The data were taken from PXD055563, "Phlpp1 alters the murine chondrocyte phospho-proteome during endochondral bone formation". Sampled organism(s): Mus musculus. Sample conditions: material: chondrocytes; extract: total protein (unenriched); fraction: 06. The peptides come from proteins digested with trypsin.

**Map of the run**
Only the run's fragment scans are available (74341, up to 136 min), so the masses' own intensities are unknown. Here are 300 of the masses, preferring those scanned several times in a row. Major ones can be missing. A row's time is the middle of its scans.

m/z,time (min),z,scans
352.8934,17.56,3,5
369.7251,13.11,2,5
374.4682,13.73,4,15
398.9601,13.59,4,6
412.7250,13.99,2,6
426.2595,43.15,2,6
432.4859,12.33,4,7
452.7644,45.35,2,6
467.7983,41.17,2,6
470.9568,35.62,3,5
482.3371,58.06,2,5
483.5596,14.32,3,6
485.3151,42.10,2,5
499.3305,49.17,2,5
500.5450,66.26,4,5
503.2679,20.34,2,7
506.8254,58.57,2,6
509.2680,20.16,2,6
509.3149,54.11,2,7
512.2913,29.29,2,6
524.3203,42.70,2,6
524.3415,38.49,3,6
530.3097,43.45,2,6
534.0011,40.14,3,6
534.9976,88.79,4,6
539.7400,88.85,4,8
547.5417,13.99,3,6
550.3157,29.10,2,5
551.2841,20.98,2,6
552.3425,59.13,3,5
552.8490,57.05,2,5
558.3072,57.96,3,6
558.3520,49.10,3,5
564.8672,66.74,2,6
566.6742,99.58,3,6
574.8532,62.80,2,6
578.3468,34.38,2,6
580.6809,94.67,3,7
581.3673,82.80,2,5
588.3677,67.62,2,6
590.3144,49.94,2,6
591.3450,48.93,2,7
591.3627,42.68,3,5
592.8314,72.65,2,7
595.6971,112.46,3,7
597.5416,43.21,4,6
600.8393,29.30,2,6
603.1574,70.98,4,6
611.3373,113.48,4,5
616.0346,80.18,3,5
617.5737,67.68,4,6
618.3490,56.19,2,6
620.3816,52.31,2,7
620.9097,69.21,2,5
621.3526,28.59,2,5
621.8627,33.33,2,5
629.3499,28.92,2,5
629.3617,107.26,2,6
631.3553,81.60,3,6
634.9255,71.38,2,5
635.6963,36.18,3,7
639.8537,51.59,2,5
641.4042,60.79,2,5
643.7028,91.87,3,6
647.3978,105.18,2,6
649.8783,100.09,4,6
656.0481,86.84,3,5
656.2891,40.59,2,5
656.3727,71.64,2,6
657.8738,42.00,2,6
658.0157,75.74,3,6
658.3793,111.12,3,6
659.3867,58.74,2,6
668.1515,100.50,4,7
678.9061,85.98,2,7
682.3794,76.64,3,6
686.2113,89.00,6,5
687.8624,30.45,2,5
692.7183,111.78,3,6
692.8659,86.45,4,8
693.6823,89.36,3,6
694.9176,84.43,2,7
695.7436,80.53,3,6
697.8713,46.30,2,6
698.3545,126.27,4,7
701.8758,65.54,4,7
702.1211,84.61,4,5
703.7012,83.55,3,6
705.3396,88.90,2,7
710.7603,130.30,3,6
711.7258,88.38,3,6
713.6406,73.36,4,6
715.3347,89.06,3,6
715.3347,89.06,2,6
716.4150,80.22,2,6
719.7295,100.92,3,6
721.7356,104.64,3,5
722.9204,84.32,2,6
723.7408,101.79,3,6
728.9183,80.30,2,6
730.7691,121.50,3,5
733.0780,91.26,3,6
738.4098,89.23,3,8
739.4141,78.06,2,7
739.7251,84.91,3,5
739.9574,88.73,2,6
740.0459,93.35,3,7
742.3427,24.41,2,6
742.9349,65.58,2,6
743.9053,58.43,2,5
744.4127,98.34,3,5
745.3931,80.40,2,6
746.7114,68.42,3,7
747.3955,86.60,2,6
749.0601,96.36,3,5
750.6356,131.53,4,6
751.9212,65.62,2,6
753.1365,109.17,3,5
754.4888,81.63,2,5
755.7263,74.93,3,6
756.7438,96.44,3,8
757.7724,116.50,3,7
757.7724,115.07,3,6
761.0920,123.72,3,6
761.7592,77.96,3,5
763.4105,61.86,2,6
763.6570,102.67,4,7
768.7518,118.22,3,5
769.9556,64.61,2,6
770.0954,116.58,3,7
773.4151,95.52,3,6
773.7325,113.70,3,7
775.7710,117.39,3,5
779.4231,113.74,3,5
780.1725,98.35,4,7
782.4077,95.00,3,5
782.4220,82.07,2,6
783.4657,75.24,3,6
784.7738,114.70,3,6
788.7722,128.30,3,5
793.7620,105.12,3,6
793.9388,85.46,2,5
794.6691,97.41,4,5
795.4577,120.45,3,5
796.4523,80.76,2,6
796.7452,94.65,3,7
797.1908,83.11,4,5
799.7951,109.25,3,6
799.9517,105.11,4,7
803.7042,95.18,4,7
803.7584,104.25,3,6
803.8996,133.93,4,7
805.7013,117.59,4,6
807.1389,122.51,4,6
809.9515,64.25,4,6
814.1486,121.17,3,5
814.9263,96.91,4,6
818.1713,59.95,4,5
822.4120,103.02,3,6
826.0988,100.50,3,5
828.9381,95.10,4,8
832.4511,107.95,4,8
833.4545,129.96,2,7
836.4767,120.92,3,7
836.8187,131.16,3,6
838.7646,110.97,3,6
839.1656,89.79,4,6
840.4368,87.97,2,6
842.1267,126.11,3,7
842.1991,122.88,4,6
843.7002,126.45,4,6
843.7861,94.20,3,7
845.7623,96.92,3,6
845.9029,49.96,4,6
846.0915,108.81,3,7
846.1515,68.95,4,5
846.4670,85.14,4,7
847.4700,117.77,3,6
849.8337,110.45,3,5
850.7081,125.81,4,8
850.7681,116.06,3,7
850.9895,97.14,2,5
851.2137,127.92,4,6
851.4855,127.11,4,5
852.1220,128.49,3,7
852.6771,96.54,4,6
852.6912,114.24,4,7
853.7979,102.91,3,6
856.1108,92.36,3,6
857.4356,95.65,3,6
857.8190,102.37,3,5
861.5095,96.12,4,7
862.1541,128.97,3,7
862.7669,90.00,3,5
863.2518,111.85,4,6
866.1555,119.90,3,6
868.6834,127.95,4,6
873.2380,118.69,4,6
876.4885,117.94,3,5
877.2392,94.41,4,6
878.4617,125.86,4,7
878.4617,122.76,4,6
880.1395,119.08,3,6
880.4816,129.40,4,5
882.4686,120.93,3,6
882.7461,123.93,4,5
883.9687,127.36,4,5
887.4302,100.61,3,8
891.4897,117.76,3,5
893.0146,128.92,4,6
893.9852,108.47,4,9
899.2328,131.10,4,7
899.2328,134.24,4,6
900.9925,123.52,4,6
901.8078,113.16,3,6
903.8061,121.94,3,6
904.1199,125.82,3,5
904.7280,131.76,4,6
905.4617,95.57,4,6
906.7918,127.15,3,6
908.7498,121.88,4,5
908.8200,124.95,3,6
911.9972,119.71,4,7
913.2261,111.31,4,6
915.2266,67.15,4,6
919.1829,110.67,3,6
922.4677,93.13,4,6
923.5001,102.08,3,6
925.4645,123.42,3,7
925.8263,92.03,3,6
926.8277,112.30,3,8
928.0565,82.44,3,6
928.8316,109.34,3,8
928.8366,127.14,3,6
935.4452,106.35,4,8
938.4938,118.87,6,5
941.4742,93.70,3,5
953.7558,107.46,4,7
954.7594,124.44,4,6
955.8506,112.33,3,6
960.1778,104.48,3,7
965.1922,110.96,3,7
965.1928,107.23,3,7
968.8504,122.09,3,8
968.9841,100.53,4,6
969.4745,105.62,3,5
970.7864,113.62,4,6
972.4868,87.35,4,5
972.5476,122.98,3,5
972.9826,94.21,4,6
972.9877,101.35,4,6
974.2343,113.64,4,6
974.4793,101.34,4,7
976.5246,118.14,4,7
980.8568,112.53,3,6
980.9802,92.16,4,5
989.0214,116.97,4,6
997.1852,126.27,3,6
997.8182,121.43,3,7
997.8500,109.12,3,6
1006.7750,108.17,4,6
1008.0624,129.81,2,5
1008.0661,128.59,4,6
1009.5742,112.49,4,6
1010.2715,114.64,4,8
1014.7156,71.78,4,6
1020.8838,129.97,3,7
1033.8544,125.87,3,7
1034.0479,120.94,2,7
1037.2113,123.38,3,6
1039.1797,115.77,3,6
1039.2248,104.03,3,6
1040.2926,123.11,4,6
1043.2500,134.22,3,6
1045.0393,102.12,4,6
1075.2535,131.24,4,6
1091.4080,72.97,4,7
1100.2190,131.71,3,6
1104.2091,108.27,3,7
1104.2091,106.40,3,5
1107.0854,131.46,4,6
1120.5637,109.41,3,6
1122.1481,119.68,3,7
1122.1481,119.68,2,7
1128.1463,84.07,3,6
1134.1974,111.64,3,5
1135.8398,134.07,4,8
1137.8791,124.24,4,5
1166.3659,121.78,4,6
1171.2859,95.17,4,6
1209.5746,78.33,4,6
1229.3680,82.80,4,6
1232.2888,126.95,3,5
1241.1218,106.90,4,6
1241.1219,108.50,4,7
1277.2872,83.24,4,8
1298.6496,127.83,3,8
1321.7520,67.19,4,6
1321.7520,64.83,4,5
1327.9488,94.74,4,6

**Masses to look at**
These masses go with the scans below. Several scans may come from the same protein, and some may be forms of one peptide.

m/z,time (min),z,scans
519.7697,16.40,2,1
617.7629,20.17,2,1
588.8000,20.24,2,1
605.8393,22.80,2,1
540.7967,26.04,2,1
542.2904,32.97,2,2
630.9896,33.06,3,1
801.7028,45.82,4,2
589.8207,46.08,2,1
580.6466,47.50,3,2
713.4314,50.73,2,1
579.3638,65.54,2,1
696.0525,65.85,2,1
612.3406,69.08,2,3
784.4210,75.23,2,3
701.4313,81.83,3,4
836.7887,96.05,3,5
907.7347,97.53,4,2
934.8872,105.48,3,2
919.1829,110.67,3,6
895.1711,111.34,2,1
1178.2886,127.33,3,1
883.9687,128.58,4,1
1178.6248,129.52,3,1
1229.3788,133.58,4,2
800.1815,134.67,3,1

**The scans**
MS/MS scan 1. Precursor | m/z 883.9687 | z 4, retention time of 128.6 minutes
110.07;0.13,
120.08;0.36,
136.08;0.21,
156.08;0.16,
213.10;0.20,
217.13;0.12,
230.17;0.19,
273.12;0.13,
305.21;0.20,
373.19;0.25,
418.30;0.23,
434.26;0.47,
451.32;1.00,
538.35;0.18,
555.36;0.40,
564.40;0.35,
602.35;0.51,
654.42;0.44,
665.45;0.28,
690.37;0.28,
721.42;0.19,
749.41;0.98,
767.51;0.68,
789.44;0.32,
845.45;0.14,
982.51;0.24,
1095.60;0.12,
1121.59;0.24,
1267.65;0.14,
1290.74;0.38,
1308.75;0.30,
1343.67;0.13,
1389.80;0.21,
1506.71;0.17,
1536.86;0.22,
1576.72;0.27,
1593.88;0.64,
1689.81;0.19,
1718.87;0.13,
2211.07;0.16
Peaks accounted for: y1 at 451.32, y2 at 564.40, y3 at 665.45, b1 at 434.26, b3 at 602.35, b4 at 749.41, b7 at 1121.59, a4 at 721.42, PFQ internal at 373.19, Imm-F at 120.08, cleaved tag at 305.21
Match: [TMTpro]-EPAFPFQPGSITEVC[Carbamidomethyl]ITFDQADLTIK[TMTpro] [fairly high, 90%]
Protein: Galectin-1 (Lgals1, P16045)

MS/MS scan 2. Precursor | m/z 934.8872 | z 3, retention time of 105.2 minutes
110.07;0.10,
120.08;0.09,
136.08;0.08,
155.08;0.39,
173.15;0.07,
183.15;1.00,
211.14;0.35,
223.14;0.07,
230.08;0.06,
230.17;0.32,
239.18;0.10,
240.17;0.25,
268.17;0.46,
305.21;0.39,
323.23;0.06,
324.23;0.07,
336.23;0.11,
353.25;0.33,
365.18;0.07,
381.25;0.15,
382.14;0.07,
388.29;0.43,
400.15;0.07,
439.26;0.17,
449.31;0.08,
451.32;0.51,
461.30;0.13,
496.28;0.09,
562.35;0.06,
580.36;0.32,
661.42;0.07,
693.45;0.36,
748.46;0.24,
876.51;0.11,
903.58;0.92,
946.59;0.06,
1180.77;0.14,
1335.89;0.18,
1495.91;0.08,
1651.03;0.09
Peaks accounted for: y1 at 451.32, y2 at 580.36, y3 at 693.45, y5 at 903.58, y6 at 1335.89, y9 at 1651.03, y11^2+ at 946.59, b3 at 268.17, b4 at 381.25, y2-H2O at 562.35, a3 at 240.17, a4 at 353.25, PIL internal at 324.23, PILD internal at 439.26, EVK[TMTpro] internal at 661.42, SEVK[TMTpro] internal at 748.46, cleaved tag at 305.21
Match: IGPILDNSTLQSEVK[TMTpro]PILEK[TMTpro] [fairly high, 90%]
Protein: Serine/threonine-protein phosphatase 2A 65 kDa regulatory subunit A alpha isoform (Ppp2r1a, Q76MZ3)

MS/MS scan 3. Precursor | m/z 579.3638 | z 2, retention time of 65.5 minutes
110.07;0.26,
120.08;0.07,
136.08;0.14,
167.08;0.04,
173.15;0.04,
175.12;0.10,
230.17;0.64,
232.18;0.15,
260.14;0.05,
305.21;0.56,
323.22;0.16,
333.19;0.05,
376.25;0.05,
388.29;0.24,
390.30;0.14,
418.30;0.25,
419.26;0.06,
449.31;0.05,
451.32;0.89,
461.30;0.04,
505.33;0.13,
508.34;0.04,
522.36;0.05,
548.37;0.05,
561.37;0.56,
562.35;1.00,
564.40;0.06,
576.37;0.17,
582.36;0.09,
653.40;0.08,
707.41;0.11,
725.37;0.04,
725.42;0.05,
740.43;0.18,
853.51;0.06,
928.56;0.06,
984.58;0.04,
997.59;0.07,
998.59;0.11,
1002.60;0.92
Peaks accounted for: none
Match: unknown

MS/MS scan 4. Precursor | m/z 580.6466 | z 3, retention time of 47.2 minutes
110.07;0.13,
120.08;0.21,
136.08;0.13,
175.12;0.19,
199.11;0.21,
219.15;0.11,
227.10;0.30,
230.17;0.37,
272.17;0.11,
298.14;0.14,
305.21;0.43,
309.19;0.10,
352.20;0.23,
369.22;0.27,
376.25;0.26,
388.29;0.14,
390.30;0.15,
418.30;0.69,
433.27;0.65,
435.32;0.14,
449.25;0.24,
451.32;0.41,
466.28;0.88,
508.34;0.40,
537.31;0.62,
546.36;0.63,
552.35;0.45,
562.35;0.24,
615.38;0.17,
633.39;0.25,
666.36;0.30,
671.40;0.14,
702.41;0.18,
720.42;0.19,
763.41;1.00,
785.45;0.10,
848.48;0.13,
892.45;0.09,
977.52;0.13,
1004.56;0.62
Peaks accounted for: y1 at 175.12, y2 at 272.17, y3 at 369.22, y4 at 466.28, y5 at 537.31, y6 at 666.36, y7 at 763.41, y8 at 892.45, b1 at 418.30, b2 at 546.36, b3 at 633.39, b4 at 720.42, b5 at 848.48, b6 at 977.52, y3-NH3 at 352.20, y4-NH3 at 449.25, b3-H2O at 615.38, b4-H2O at 702.41, a1 at 390.30, EP-CO internal at 199.11, EP internal at 227.10, PEA internal at 298.14, cleaved tag at 305.21
Match: [TMTpro]-LQSSQEPEAPPPR [high, 99%]
Protein: Melanoma-associated antigen D1 (Maged2, Q9ER67)

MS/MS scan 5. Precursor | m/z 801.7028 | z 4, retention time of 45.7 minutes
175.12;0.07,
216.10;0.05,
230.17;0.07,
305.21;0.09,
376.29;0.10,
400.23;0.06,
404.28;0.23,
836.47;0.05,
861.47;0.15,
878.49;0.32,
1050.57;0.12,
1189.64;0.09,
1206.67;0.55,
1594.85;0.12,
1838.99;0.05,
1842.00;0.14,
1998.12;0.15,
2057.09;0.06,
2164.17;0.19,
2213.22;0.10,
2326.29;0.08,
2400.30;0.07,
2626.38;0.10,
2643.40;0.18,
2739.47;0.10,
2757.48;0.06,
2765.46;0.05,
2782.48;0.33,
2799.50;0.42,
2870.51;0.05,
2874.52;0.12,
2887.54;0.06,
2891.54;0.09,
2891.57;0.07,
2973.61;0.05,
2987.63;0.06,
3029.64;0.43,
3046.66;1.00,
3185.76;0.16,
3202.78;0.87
Peaks accounted for: y1 at 175.12, y3 at 400.23, y7 at 878.49, y10 at 1206.67, y16 at 2164.17, b1 at 404.28, b13 at 1998.12, b15 at 2213.22, b16 at 2326.29, y7-NH3 at 861.47, y10-NH3 at 1189.64, y18-NH3 at 2400.30, y22-H2O at 2782.48, a1 at 376.29, SQ internal at 216.10, cleaved tag at 305.21
Match: [TMTpro]-VPASQPRPESK[TMTpro]PDSQIPPQRPQR [fairly high, 90%]
Protein: Ras GTPase-activating protein-binding protein 1 (G3bp1, P97855)

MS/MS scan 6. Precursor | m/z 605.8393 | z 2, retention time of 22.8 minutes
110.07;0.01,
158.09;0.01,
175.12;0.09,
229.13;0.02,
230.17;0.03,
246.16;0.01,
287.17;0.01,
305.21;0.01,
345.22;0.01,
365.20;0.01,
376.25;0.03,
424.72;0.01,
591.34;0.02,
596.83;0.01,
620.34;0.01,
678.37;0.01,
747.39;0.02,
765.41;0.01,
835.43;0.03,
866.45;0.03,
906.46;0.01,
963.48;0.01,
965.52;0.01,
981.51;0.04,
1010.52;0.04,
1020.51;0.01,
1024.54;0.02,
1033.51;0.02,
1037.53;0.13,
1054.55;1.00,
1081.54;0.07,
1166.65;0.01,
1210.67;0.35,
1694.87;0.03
Peaks accounted for: y1 at 175.12, y2 at 246.16, y3 at 345.22, y6 at 620.34, y8 at 835.43, b1 at 376.25, b3 at 591.34, b4 at 678.37, b5 at 765.41, b6 at 866.45, b7 at 965.52, y1-NH3 at 158.09, y2-NH3 at 229.13, b5-H2O at 747.39, precursor-H2O^2+ at 596.83, precursor at 1210.67, cleaved tag at 305.21
Match: [TMTpro]-ASQSSTVAR [high, 99%]
Protein: Interleukin-1 receptor-associated kinase 1 (Irak1, Q62406)

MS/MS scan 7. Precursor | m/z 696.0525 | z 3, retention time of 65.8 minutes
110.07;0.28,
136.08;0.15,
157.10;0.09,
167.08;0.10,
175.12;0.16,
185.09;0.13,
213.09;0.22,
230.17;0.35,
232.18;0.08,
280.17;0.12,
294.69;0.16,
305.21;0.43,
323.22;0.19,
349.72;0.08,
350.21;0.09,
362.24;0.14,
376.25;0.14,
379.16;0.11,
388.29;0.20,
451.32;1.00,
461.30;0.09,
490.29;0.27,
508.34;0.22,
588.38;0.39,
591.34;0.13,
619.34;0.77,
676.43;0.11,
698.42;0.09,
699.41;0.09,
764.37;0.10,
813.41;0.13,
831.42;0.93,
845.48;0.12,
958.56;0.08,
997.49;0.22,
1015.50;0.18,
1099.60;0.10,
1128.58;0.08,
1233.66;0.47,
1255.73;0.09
Peaks accounted for: y1 at 451.32, y2 at 588.38, y2^2+ at 294.69, y4 at 845.48, y5 at 958.56, y8 at 1255.73, b1 at 362.24, b2 at 490.29, b3 at 619.34, b5 at 831.42, b7 at 1015.50, b8 at 1128.58, y3-H2O at 698.42, y3-NH3 at 699.41, y3-NH3^2+ at 350.21, b5-H2O at 813.41, b7-H2O at 997.49, a3 at 591.34, PS-CO internal at 157.10, PS-H2O internal at 167.08, PS internal at 185.09, PD internal at 213.09, Imm-H at 110.07, cleaved tag at 305.21
Match: [TMTpro]-GQEPDPSLLEQHK[TMTpro] [high, 99%]
Protein: Pre-B-cell leukemia transcription factor-interacting protein 1 (Pbxip1, Q3TVI8)

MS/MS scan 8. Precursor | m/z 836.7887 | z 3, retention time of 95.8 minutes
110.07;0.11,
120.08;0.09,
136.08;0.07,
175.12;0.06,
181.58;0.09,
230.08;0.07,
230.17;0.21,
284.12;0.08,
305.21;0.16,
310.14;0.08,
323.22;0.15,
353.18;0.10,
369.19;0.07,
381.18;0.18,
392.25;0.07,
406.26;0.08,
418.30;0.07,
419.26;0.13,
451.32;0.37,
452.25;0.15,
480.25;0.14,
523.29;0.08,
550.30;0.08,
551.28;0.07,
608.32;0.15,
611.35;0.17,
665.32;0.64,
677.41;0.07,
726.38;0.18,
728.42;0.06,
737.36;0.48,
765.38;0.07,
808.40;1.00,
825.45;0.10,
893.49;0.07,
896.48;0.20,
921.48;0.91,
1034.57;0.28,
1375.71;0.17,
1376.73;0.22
Peaks accounted for: y1 at 451.32, y2 at 611.35, y3 at 726.38, y4 at 825.45, y5 at 896.48, y10 at 1375.71, b1 at 392.25, b3 at 608.32, b4 at 737.36, b5 at 808.40, b6 at 921.48, b7 at 1034.57, a6 at 893.49, PDA internal at 284.12, PPD internal at 310.14, PPDA internal at 381.18, PPDAV internal at 480.25, PPDAVA internal at 551.28, cleaved tag at 305.21, y10 isotope at 1376.73
Match: [TMTpro]-SSEEALIVPPDAVAVDC[Carbamidomethyl]K[TMTpro] [high, 99%]
Protein: Integral membrane protein 2B (Itm2b, O89051)

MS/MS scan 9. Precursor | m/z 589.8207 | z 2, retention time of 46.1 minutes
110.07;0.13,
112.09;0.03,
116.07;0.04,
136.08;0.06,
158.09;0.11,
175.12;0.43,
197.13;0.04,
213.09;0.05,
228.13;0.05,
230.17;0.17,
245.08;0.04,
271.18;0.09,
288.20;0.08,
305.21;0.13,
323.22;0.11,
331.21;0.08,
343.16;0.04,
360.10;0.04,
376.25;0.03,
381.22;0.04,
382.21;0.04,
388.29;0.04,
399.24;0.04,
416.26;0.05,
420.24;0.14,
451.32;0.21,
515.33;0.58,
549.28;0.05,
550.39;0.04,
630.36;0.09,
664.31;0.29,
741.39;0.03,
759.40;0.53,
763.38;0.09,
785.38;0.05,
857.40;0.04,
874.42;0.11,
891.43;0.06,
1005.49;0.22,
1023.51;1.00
Peaks accounted for: y1 at 175.12, y2 at 288.20, y3 at 416.26, y4 at 515.33, y5 at 630.36, y6 at 759.40, b1 at 420.24, b2 at 549.28, b3 at 664.31, b4 at 763.38, b5 at 891.43, y1-NH3 at 158.09, y2-NH3 at 271.18, y3-NH3 at 399.24, y6-H2O at 741.39, VQ internal at 228.13, ED internal at 245.08, DVQ internal at 343.16, Imm-R-NH3 at 112.09, cleaved tag at 305.21
Match: [TMTpro]-N[Deamidated]EDVQLR [high, 99%]
Protein: Serine/threonine-protein phosphatase 2A 65 kDa regulatory subunit A alpha isoform (Ppp2r1a, Q76MZ3) (or a close relative)

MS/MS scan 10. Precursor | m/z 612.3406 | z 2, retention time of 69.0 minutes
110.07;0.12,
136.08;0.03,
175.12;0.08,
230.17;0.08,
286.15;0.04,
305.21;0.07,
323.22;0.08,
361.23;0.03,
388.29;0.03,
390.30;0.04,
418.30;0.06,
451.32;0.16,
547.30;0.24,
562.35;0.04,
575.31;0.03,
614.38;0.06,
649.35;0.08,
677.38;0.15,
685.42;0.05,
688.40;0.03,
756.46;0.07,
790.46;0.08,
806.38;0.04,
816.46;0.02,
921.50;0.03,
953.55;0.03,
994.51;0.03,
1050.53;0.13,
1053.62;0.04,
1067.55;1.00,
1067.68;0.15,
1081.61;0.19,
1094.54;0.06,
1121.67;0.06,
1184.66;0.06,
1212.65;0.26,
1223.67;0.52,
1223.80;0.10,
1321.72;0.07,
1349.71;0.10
Peaks accounted for: y1 at 175.12, y4 at 547.30, y7 at 806.38, b1 at 418.30, b3 at 562.35, b4 at 677.38, b5 at 790.46, b6 at 921.50, y2-NH3 at 286.15, a1 at 390.30, precursor at 1223.67, cleaved tag at 305.21
Match: [TMTpro]-LGSDLMQR [high, 99%]
Protein: Isoform 2 of Inhibitor of nuclear factor kappa-B kinase-interacting protein (Ikbip, Q9DBZ1-2)

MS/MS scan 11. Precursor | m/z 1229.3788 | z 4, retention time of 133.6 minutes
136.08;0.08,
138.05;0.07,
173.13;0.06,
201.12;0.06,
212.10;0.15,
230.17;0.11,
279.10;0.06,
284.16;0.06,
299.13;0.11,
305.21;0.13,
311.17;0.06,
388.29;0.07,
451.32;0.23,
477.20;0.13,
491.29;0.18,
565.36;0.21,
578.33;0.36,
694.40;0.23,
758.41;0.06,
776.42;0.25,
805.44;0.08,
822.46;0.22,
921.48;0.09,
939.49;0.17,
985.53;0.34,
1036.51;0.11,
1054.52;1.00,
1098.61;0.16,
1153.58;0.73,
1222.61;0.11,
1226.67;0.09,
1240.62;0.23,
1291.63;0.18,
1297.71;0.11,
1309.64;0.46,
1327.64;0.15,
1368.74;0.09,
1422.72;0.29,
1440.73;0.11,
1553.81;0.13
Peaks accounted for: y1 at 451.32, y2 at 565.36, y3 at 694.40, y4 at 822.46, y5 at 985.53, y6 at 1098.61, y7 at 1226.67, y8 at 1297.71, y9 at 1368.74, b1 at 491.29, b2 at 578.33, b4 at 776.42, b5 at 939.49, b6 at 1054.52, b7 at 1153.58, b8 at 1240.62, b9 at 1327.64, b10 at 1440.73, b11 at 1553.81, y4-NH3 at 805.44, b4-H2O at 758.41, b5-H2O at 921.48, b6-H2O at 1036.51, b8-H2O at 1222.61, b9-H2O at 1309.64, b10-H2O at 1422.72, SI-CO internal at 173.13, SI internal at 201.12, PN internal at 212.10, YD internal at 279.10, PNS internal at 299.13, PTYD internal at 477.20, Imm-Y at 136.08, cleaved tag at 305.21
Match: [TMTpro]-WSPTYDVSSILTSIQSLLDEPNPNSPANSQAAQLYQENK[TMTpro] [high, 99%]
Protein: Ubiquitin-conjugating enzyme E2 A (Ube2a, Q9Z255) (or a close relative)

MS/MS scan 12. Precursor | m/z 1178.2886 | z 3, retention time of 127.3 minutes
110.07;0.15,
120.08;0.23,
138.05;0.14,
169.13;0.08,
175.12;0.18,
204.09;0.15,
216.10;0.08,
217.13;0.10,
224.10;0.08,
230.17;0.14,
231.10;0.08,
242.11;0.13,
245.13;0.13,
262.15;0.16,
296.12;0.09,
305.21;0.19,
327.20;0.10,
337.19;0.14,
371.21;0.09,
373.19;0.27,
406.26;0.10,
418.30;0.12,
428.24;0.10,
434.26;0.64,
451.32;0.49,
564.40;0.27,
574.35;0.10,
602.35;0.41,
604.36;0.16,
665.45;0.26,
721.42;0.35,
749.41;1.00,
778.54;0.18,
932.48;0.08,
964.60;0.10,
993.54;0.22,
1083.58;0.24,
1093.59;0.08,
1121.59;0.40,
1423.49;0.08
Same neutral mass as scan 1, in a different charge state. Shared peaks include scan 1's b1, b3, b4, b7, y1, y2 and y3.
Peaks accounted for: y1 at 451.32, y2 at 564.40, y3 at 665.45, y4 at 778.54, y6 at 964.60, b1 at 434.26, b3 at 602.35, b4 at 749.41, b6 at 993.54, b7 at 1121.59, a1 at 406.26, a3 at 574.35, a4 at 721.42, a7 at 1093.59, FP-CO internal at 217.13, PGS-H2O internal at 224.10, TE internal at 231.10, PGS internal at 242.11, FP internal at 245.13, PFQ internal at 373.19, Imm-F at 120.08, cleaved tag at 305.21
Match: [TMTpro]-EPAFPFQPGSITEVC[Carbamidomethyl]ITFDQADLTIK[TMTpro] [fairly high, 90%]
Protein: Galectin-1 (Lgals1, P16045)

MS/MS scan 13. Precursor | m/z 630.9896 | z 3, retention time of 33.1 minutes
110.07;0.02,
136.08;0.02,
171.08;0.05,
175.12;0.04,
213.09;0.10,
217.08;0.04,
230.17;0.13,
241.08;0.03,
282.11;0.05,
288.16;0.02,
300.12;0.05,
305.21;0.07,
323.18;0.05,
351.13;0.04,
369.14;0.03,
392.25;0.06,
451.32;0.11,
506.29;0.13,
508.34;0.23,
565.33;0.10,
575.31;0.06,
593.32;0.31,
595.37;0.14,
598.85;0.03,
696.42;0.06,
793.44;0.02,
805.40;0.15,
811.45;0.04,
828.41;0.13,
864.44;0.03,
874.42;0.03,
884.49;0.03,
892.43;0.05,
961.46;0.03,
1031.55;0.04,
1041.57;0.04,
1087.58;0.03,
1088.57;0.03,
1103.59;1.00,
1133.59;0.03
Peaks accounted for: y1 at 451.32, y2 at 508.34, y3 at 595.37, y4 at 696.42, y5 at 811.45, b1 at 392.25, b2 at 506.29, b3 at 593.32, b5 at 805.40, b6 at 892.43, y5-H2O at 793.44, b3-H2O at 575.31, b6-H2O at 874.42, b7-H2O at 961.46, a3 at 565.33, a6 at 864.44, PD internal at 213.09, TD internal at 217.08, SPD-H2O internal at 282.11, SPD internal at 300.12, cleaved tag at 305.21
Match: [TMTpro]-SNSPDSSTDTSGK[TMTpro] [high, 99%]
Protein: Poly(A) RNA polymerase, mitochondrial (Mtpap, Q9D0D3)

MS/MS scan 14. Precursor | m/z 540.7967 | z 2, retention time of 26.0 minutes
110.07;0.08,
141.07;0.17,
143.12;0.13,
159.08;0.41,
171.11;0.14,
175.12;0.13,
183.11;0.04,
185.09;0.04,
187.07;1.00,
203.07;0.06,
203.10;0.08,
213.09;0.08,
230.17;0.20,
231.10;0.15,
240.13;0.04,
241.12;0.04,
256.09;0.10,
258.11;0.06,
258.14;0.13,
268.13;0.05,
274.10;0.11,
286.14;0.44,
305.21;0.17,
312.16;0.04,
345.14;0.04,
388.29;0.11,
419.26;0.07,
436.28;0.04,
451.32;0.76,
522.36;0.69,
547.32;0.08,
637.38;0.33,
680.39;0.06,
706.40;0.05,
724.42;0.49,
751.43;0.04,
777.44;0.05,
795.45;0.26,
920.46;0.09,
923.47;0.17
Peaks accounted for: y1 at 451.32, y2 at 522.36, y3 at 637.38, y4 at 724.42, y5 at 795.45, b2 at 187.07, b3 at 286.14, y4-H2O at 706.40, y5-H2O at 777.44, b3-H2O at 268.13, a2 at 159.08, a3 at 258.14, VA-CO internal at 143.12, VA internal at 171.11, SD internal at 203.07, ASD-H2O internal at 256.09, ASD internal at 274.10, ASDA internal at 345.14, cleaved tag at 305.21
Match: GEVASDAK[TMTpro] [high, 99%]
Protein: Galectin-1 (Lgals1, P16045)

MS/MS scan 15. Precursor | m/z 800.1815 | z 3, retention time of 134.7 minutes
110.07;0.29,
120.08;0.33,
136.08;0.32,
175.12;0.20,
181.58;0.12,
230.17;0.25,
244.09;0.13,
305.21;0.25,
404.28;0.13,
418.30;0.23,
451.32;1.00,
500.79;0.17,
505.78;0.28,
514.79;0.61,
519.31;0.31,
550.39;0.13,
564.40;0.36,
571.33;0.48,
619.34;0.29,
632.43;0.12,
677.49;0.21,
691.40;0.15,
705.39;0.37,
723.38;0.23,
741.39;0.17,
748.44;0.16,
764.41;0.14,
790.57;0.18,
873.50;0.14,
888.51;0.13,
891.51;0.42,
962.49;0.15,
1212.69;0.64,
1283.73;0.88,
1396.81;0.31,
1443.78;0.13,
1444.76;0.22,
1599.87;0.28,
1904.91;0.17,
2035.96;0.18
Peaks accounted for: y1 at 451.32, y2 at 564.40, y3 at 677.49, y4 at 790.57, b1 at 418.30, b4 at 691.40, b6 at 891.51, b7^2+ at 514.79, b8^2+ at 571.33, b9 at 1212.69, b10 at 1283.73, b11 at 1396.81, b12^2+ at 748.44, b6-H2O at 873.50, b7-H2O^2+ at 505.78, Imm-H at 110.07, cleaved tag at 305.21
Match: [TMTpro]-LTGDLSHLAAIVILLLK[TMTpro] [high, 99%]
Protein: ER lumen protein-retaining receptor 2 (Kdelr2, Q9CQM2)

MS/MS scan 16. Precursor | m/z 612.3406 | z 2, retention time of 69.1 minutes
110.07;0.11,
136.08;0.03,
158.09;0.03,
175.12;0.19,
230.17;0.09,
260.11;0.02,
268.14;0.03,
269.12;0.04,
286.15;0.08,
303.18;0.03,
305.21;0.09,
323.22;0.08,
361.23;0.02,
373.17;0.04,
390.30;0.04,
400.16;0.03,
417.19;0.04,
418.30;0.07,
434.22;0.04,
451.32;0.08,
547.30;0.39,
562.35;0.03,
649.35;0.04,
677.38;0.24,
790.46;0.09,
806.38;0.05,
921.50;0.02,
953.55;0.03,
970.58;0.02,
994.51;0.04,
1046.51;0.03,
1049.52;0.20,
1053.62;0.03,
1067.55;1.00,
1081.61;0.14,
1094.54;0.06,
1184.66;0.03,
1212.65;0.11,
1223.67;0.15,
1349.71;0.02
The same precursor as scan 10 and at about the same time. The peaks in common include scan 10's b1, b3, b4, b5, b6, y1, y4 and y7.
Peaks accounted for: y1 at 175.12, y2 at 303.18, y3 at 434.22, y4 at 547.30, y7 at 806.38, b1 at 418.30, b3 at 562.35, b4 at 677.38, b5 at 790.46, b6 at 921.50, y1-NH3 at 158.09, y2-NH3 at 286.15, y3-NH3 at 417.19, a1 at 390.30, precursor at 1223.67, GSDL internal at 373.17, cleaved tag at 305.21
Match: [TMTpro]-LGSDLMQR [high, 99%]
Protein: Isoform 2 of Inhibitor of nuclear factor kappa-B kinase-interacting protein (Ikbip, Q9DBZ1-2)

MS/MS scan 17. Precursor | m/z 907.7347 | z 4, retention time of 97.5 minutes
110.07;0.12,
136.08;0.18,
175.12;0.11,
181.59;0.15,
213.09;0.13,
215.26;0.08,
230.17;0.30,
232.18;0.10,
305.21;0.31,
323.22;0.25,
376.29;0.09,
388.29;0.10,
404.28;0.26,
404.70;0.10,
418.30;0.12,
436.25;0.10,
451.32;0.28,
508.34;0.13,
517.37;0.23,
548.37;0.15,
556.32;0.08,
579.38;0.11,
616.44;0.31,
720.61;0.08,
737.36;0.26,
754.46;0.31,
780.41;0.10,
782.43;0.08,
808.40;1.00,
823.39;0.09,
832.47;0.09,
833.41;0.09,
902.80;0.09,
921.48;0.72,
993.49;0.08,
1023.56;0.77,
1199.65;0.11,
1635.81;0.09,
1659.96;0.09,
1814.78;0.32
Compared with scan 8, this peptide measures about 1119.57 Da heavier. Shared peaks include that scan's b4, b5 and b6.
Peaks accounted for: y1 at 175.12, y5 at 556.32, y7 at 754.46, y10 at 1023.56, b4 at 737.36, b5 at 808.40, b6 at 921.48, a5 at 780.41, DC[Carbamidomethyl]K[TMTpro]D internal at 823.39, cleaved tag at 305.21
Match: [TMTpro]-SSEEALIVPPDAVAVDC[Carbamidomethyl]K[TMTpro]DPGDVVPVGQR [fairly high, 90%]
Protein: Integral membrane protein 2B (Itm2b, O89051)

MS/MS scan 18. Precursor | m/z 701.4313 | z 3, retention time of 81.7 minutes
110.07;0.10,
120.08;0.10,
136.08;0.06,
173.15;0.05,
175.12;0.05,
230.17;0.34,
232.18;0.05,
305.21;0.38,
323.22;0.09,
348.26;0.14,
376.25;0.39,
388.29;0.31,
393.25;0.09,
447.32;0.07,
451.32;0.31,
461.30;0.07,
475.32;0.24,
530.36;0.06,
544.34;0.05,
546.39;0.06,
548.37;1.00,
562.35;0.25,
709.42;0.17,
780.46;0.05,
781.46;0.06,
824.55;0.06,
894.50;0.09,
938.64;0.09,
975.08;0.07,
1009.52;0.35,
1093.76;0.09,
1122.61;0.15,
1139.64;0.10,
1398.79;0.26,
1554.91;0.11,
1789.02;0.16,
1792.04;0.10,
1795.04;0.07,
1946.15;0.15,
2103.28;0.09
Peaks accounted for: y1 at 451.32, y2 at 548.37, y4 at 1093.76, b1 at 376.25, b2 at 475.32, b3 at 562.35, b4 at 709.42, b5 at 780.46, b6 at 894.50, b7 at 1009.52, b8 at 1122.61, b9 at 1554.91, y2-H2O at 530.36, b3-H2O at 544.34, a1 at 348.26, a2 at 447.32, LK[TMTpro] internal at 546.39, Imm-F at 120.08, cleaved tag at 305.21
Match: [TMTpro]-AVSFANDLK[TMTpro]PK[TMTpro] [high, 99%]
Protein: Isoform 2 of Inhibitor of nuclear factor kappa-B kinase-interacting protein (Ikbip, Q9DBZ1-2)

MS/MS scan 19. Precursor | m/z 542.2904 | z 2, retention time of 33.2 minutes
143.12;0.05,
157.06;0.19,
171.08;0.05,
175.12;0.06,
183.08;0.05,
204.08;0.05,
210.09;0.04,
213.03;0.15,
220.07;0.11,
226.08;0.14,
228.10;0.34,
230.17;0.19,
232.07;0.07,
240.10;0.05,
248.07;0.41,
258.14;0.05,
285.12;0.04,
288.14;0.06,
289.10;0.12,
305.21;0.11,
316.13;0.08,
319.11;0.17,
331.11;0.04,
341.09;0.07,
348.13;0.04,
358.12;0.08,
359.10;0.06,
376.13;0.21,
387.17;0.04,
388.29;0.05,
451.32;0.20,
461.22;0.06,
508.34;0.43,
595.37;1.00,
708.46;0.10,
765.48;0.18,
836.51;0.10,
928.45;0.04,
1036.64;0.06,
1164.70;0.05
Peaks accounted for: y1 at 451.32, y2 at 508.34, y3 at 595.37, y4 at 708.46, y5 at 765.48, y6 at 836.51, b2 at 248.07, b3 at 319.11, b4 at 376.13, b4-H2O at 358.12, a2 at 220.07, a4 at 348.13, C[Carbamidomethyl]A-CO internal at 204.08, C[Carbamidomethyl]A internal at 232.07, GIS internal at 258.14, C[Carbamidomethyl]AG internal at 289.10, cleaved tag at 305.21
Match: SC[Carbamidomethyl]AGISGK[TMTpro] [high, 99%]
Protein: ER lumen protein-retaining receptor 2 (Kdelr2, Q9CQM2) (or a close relative)

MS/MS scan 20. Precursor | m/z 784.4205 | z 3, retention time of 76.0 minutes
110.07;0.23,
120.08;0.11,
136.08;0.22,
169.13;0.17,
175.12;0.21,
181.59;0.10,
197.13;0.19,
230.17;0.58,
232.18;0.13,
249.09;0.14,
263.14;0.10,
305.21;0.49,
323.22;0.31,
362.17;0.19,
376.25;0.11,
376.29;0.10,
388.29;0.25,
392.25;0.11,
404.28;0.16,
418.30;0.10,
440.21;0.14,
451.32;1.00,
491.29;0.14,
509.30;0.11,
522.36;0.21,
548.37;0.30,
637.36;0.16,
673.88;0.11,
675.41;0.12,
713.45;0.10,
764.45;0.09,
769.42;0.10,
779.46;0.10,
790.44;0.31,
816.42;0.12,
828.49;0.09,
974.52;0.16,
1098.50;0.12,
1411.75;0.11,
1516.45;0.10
Peaks accounted for: y1 at 451.32, y2 at 522.36, y4 at 779.46, b1 at 491.29, b3 at 675.41, b4 at 790.44, b6 at 974.52, cleaved tag at 305.21
Match: [TMTpro]-WIADPSPQNSTAEQAK[TMTpro] [fairly high, 90%]
Protein: 3-hydroxy-3-methylglutaryl-coenzyme A reductase (Hmgcr, Q01237)

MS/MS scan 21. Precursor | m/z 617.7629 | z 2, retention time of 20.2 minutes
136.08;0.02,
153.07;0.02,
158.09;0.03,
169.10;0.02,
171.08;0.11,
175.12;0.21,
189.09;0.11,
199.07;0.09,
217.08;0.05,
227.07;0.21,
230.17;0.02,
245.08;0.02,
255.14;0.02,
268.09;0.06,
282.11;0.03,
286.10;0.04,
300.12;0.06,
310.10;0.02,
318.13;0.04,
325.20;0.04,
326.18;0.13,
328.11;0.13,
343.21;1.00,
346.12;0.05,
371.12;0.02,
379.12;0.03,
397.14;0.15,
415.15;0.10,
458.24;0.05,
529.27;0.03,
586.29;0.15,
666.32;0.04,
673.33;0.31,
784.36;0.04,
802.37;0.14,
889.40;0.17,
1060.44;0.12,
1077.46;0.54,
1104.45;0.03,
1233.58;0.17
Peaks accounted for: y1 at 175.12, y3 at 343.21, y4 at 458.24, y5 at 529.27, y6 at 586.29, y7 at 673.33, y8 at 802.37, y9 at 889.40, b2 at 245.08, b3 at 346.12, y1-NH3 at 158.09, y3-H2O at 325.20, y3-NH3 at 326.18, y8-H2O at 784.36, b2-H2O at 227.07, b3-H2O at 328.11, b4-H2O at 415.15, a2 at 217.08, a3 at 318.13, PA internal at 169.10, TS-H2O internal at 171.08, TS internal at 189.09
Match: [Acetyl]-SDTSESGADPAR [high, 99%]
Protein: Melanoma-associated antigen D1 (Maged2, Q9ER67)

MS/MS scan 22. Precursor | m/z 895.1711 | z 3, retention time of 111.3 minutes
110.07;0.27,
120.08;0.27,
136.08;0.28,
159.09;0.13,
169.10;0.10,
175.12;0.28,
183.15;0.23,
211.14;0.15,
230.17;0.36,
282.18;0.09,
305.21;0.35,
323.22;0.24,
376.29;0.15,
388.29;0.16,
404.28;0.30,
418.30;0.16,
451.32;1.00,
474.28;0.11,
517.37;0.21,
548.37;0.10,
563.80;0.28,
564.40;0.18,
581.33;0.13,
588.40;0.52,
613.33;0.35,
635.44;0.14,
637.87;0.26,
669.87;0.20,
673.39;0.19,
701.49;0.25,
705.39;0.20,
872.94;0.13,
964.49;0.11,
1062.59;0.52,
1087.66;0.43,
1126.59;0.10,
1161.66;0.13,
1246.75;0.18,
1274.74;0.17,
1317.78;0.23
Peaks accounted for: y1 at 451.32, y2 at 564.40, y3 at 635.44, y9 at 1274.74, y9^2+ at 637.87, b6 at 1126.59, b6^2+ at 563.80, b7^2+ at 613.33, b8^2+ at 669.87, b9^2+ at 705.39, b3-CH4SO at 673.39, b6-CH4SO at 1062.59, b7-CH4SO at 1161.66, LAP internal at 282.18, Imm-F at 120.08, cleaved tag at 305.21
Match: [TMTpro]-REM[Oxidation]IFEVLAPLAENDAIK[TMTpro] [fairly high, 90%]
Protein: Isoform 2 of Rap1 GTPase-GDP dissociation stimulator 1 (Rap1gds1, E9Q912-2) (or a close relative)

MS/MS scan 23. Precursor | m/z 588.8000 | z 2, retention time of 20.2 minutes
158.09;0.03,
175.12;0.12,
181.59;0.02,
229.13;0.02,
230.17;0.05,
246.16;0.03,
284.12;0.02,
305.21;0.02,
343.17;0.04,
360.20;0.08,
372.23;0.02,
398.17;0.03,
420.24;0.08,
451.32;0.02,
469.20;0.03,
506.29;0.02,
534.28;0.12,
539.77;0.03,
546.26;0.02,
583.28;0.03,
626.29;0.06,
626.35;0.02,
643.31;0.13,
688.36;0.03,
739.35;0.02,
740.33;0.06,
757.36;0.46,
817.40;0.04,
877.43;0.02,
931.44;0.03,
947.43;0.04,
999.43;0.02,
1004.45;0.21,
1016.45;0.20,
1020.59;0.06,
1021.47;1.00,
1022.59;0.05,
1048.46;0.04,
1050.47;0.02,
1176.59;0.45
Peaks accounted for: y1 at 175.12, y2 at 246.16, y3 at 360.20, y5 at 546.26, y6 at 643.31, y7 at 757.36, b1 at 420.24, b2 at 534.28, b4 at 688.36, b5 at 817.40, b6 at 931.44, y1-NH3 at 158.09, y2-NH3 at 229.13, y3-NH3 at 343.17, y6-NH3 at 626.29, y7-H2O at 739.35, y7-NH3 at 740.33, a2 at 506.29, precursor at 1176.59, PGE internal at 284.12, NPGE internal at 398.17, PGENA internal at 469.20, cleaved tag at 305.21
Match: [TMTpro]-DNPGENAR [high, 99%]
Protein: 3-hydroxy-3-methylglutaryl-coenzyme A reductase (Hmgcr, Q01237)

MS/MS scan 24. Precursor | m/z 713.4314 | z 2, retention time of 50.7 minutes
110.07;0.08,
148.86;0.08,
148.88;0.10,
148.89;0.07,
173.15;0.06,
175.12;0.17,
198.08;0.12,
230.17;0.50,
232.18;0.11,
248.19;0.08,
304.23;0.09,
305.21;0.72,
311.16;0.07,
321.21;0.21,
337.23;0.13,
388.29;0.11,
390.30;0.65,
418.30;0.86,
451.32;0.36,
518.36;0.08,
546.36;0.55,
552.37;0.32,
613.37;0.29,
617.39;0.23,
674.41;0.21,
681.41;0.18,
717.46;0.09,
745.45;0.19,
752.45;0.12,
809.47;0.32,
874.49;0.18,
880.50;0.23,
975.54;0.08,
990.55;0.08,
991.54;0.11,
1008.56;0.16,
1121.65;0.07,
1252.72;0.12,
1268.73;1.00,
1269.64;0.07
Peaks accounted for: y1 at 451.32, y2 at 552.37, y3 at 681.41, y4 at 752.45, y5 at 809.47, y6 at 880.50, y7 at 1008.56, b1 at 418.30, b2 at 546.36, b3 at 617.39, b4 at 674.41, b5 at 745.45, b6 at 874.49, b7 at 975.54, y7-H2O at 990.55, y7-NH3 at 991.54, a1 at 390.30, a2 at 518.36, a5 at 717.46, cleaved tag at 305.21
Match: [TMTpro]-IQAGAETK[TMTpro] [high, 99%]
Protein: Melanoma-associated antigen D1 (Maged2, Q9ER67)

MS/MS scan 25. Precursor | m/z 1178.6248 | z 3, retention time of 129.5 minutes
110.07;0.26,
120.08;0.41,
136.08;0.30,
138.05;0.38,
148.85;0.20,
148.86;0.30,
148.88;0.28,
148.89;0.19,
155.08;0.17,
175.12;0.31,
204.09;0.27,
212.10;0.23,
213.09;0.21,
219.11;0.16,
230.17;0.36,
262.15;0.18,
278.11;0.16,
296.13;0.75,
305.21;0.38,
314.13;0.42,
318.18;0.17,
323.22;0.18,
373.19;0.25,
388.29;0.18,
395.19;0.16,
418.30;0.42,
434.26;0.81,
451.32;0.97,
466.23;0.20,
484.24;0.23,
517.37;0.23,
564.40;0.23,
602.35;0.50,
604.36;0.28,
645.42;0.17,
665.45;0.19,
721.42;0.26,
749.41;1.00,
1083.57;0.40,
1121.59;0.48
Peaks accounted for: y1 at 451.32, y2 at 564.40, y3 at 665.45, b1 at 434.26, b3 at 602.35, b4 at 749.41, b7 at 1121.59, a4 at 721.42, PFQ internal at 373.19, Imm-F at 120.08, cleaved tag at 305.21
Match: [TMTpro]-EPAFPFQPGSITEVC[Carbamidomethyl]ITFDQADLTIK[TMTpro] picked at isotope +1 [fairly high, 90%]
Protein: Galectin-1 (Lgals1, P16045)

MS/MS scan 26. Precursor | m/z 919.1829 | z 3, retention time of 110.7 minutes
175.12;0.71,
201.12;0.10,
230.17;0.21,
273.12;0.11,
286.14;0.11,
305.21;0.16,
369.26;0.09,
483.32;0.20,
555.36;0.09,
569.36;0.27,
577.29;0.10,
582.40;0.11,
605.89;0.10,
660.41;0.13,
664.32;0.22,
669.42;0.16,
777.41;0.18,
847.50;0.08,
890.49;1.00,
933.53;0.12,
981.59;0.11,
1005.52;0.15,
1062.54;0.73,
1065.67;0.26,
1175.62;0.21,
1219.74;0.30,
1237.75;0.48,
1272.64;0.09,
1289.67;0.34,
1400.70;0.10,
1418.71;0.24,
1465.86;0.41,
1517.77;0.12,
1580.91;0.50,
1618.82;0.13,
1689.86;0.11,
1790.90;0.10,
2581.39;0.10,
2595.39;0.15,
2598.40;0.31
Peaks accounted for: y1 at 175.12, y5 at 577.29, y6 at 664.32, y7 at 777.41, y8 at 890.49, y9 at 1005.52, y10 at 1062.54, y11 at 1175.62, y12 at 1289.67, y13 at 1418.71, y14 at 1517.77, y15 at 1618.82, y16 at 1689.86, y17 at 1790.90, b1^2+ at 369.26, b3^2+ at 483.32, b5^2+ at 569.36, b7^2+ at 669.42, b9 at 1580.91, b10^2+ at 847.50, b12^2+ at 933.53, y2-NH3 at 273.12, y12-NH3 at 1272.64, y13-H2O at 1400.70, b7-H2O^2+ at 660.41, TV internal at 201.12, IGD internal at 286.14, cleaved tag at 305.21
Match: [TMTpro]-K[TMTpro]VETATVENIGDLLSSSIDR [high, 99%]
Protein: Isoform 2 of Inhibitor of nuclear factor kappa-B kinase-interacting protein (Ikbip, Q9DBZ1-2)

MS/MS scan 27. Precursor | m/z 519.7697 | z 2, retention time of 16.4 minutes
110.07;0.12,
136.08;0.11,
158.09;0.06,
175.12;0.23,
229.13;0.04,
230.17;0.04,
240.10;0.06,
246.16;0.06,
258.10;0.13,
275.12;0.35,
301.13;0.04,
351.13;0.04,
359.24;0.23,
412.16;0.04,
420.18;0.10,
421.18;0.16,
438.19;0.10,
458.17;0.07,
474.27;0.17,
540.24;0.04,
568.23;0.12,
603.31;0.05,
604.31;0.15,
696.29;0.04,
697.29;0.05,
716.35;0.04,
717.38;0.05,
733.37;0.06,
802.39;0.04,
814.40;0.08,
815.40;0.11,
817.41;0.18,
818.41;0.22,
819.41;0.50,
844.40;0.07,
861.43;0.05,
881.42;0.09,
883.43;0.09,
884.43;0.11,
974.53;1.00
Peaks accounted for: y1 at 175.12, b6 at 717.38, y1-NH3 at 158.09
Match: [TMTpro]-GGPSGGM[Oxidation]R [fairly high, 90%]
Protein: Ras GTPase-activating protein-binding protein 1 (G3bp1, P97855)

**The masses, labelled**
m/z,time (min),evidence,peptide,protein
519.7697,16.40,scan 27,[TMTpro]-GGPSGGM[Oxidation]R,G3bp1
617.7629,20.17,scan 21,[Acetyl]-SDTSESGADPAR,Maged2
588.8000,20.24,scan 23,[TMTpro]-DNPGENAR,Hmgcr
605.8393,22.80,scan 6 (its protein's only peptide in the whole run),[TMTpro]-ASQSSTVAR,Irak1 (rests on one peptide)
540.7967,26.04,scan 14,GEVASDAK[TMTpro],Lgals1
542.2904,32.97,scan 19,SC[Carbamidomethyl]AGISGK[TMTpro],Kdelr2 (or a close relative)
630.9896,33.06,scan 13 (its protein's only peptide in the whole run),[TMTpro]-SNSPDSSTDTSGK[TMTpro],Mtpap (rests on one peptide)
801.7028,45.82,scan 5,[TMTpro]-VPASQPRPESK[TMTpro]PDSQIPPQRPQR,G3bp1
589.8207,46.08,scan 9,[TMTpro]-N[Deamidated]EDVQLR,Ppp2r1a (or a close relative)
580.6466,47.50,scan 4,[TMTpro]-LQSSQEPEAPPPR,Maged2
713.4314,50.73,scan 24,[TMTpro]-IQAGAETK[TMTpro],Maged2
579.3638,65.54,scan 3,unknown,-
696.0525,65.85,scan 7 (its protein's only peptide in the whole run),[TMTpro]-GQEPDPSLLEQHK[TMTpro],Pbxip1 (rests on one peptide)
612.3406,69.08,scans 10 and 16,[TMTpro]-LGSDLMQR,Ikbip
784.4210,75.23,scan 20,[TMTpro]-WIADPSPQNSTAEQAK[TMTpro],Hmgcr
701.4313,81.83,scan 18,[TMTpro]-AVSFANDLK[TMTpro]PK[TMTpro],Ikbip
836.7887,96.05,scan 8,[TMTpro]-SSEEALIVPPDAVAVDC[Carbamidomethyl]K[TMTpro],Itm2b
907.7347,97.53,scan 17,[TMTpro]-SSEEALIVPPDAVAVDC[Carbamidomethyl]K[TMTpro]DPGDVVPVGQR,Itm2b
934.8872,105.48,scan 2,IGPILDNSTLQSEVK[TMTpro]PILEK[TMTpro],Ppp2r1a
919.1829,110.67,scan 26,[TMTpro]-K[TMTpro]VETATVENIGDLLSSSIDR,Ikbip
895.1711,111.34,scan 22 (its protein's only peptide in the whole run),[TMTpro]-REM[Oxidation]IFEVLAPLAENDAIK[TMTpro],Rap1gds1 (or a close relative) (rests on one peptide)
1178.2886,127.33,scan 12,[TMTpro]-EPAFPFQPGSITEVC[Carbamidomethyl]ITFDQADLTIK[TMTpro],Lgals1
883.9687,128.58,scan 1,[TMTpro]-EPAFPFQPGSITEVC[Carbamidomethyl]ITFDQADLTIK[TMTpro],Lgals1
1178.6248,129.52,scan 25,[TMTpro]-EPAFPFQPGSITEVC[Carbamidomethyl]ITFDQADLTIK[TMTpro] picked at isotope +1,Lgals1
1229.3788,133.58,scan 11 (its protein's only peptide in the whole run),[TMTpro]-WSPTYDVSSILTSIQSLLDEPNPNSPANSQAAQLYQENK[TMTpro],Ube2a (or a close relative) (rests on one peptide)
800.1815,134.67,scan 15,[TMTpro]-LTGDLSHLAAIVILLLK[TMTpro],Kdelr2

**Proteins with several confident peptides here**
- Scans 1, 12, 14 and 25: 2 peptides of Galectin-1 (Lgals1, P16045). These scans cover residues 22-29 and 75-100 of its 135 residues.
- Scans 2 and 9: 2 peptides of Serine/threonine-protein phosphatase 2A 65 kDa regulatory subunit A alpha isoform (Ppp2r1a, Q76MZ3). These scans cover residues 22-28 and 547-566 of its 589 residues. 1 of the peptides could also come from a close relative.
- Scans 4, 21 and 24: 3 peptides of Melanoma-associated antigen D1 (Maged2, Q9ER67). These scans cover residues 2-13, 262-274 and 531-538 of its 616 residues.
- Scans 5 and 27: 2 peptides of Ras GTPase-activating protein-binding protein 1 (G3bp1, P97855). These scans cover residues 275-297 and 434-441 of its 465 residues.
- Scans 8 and 17: 2 peptides of Integral membrane protein 2B (Itm2b, O89051). These scans cover residues 22-50 of its 266 residues.
- Scans 10, 16, 18 and 26: 3 peptides of Isoform 2 of Inhibitor of nuclear factor kappa-B kinase-interacting protein (Ikbip, Q9DBZ1-2). These scans cover residues 202-221, 270-280 and 305-312 of its 345 residues.
- Scans 15 and 19: 2 peptides of ER lumen protein-retaining receptor 2 (Kdelr2, Q9CQM2). These scans cover residues 6-22 and 28-35 of its 212 residues. 1 of the peptides could also come from a close relative.
- Scans 20 and 23: 2 peptides of 3-hydroxy-3-methylglutaryl-coenzyme A reductase (Hmgcr, Q01237). These scans cover residues 273-288 and 828-835 of its 887 residues.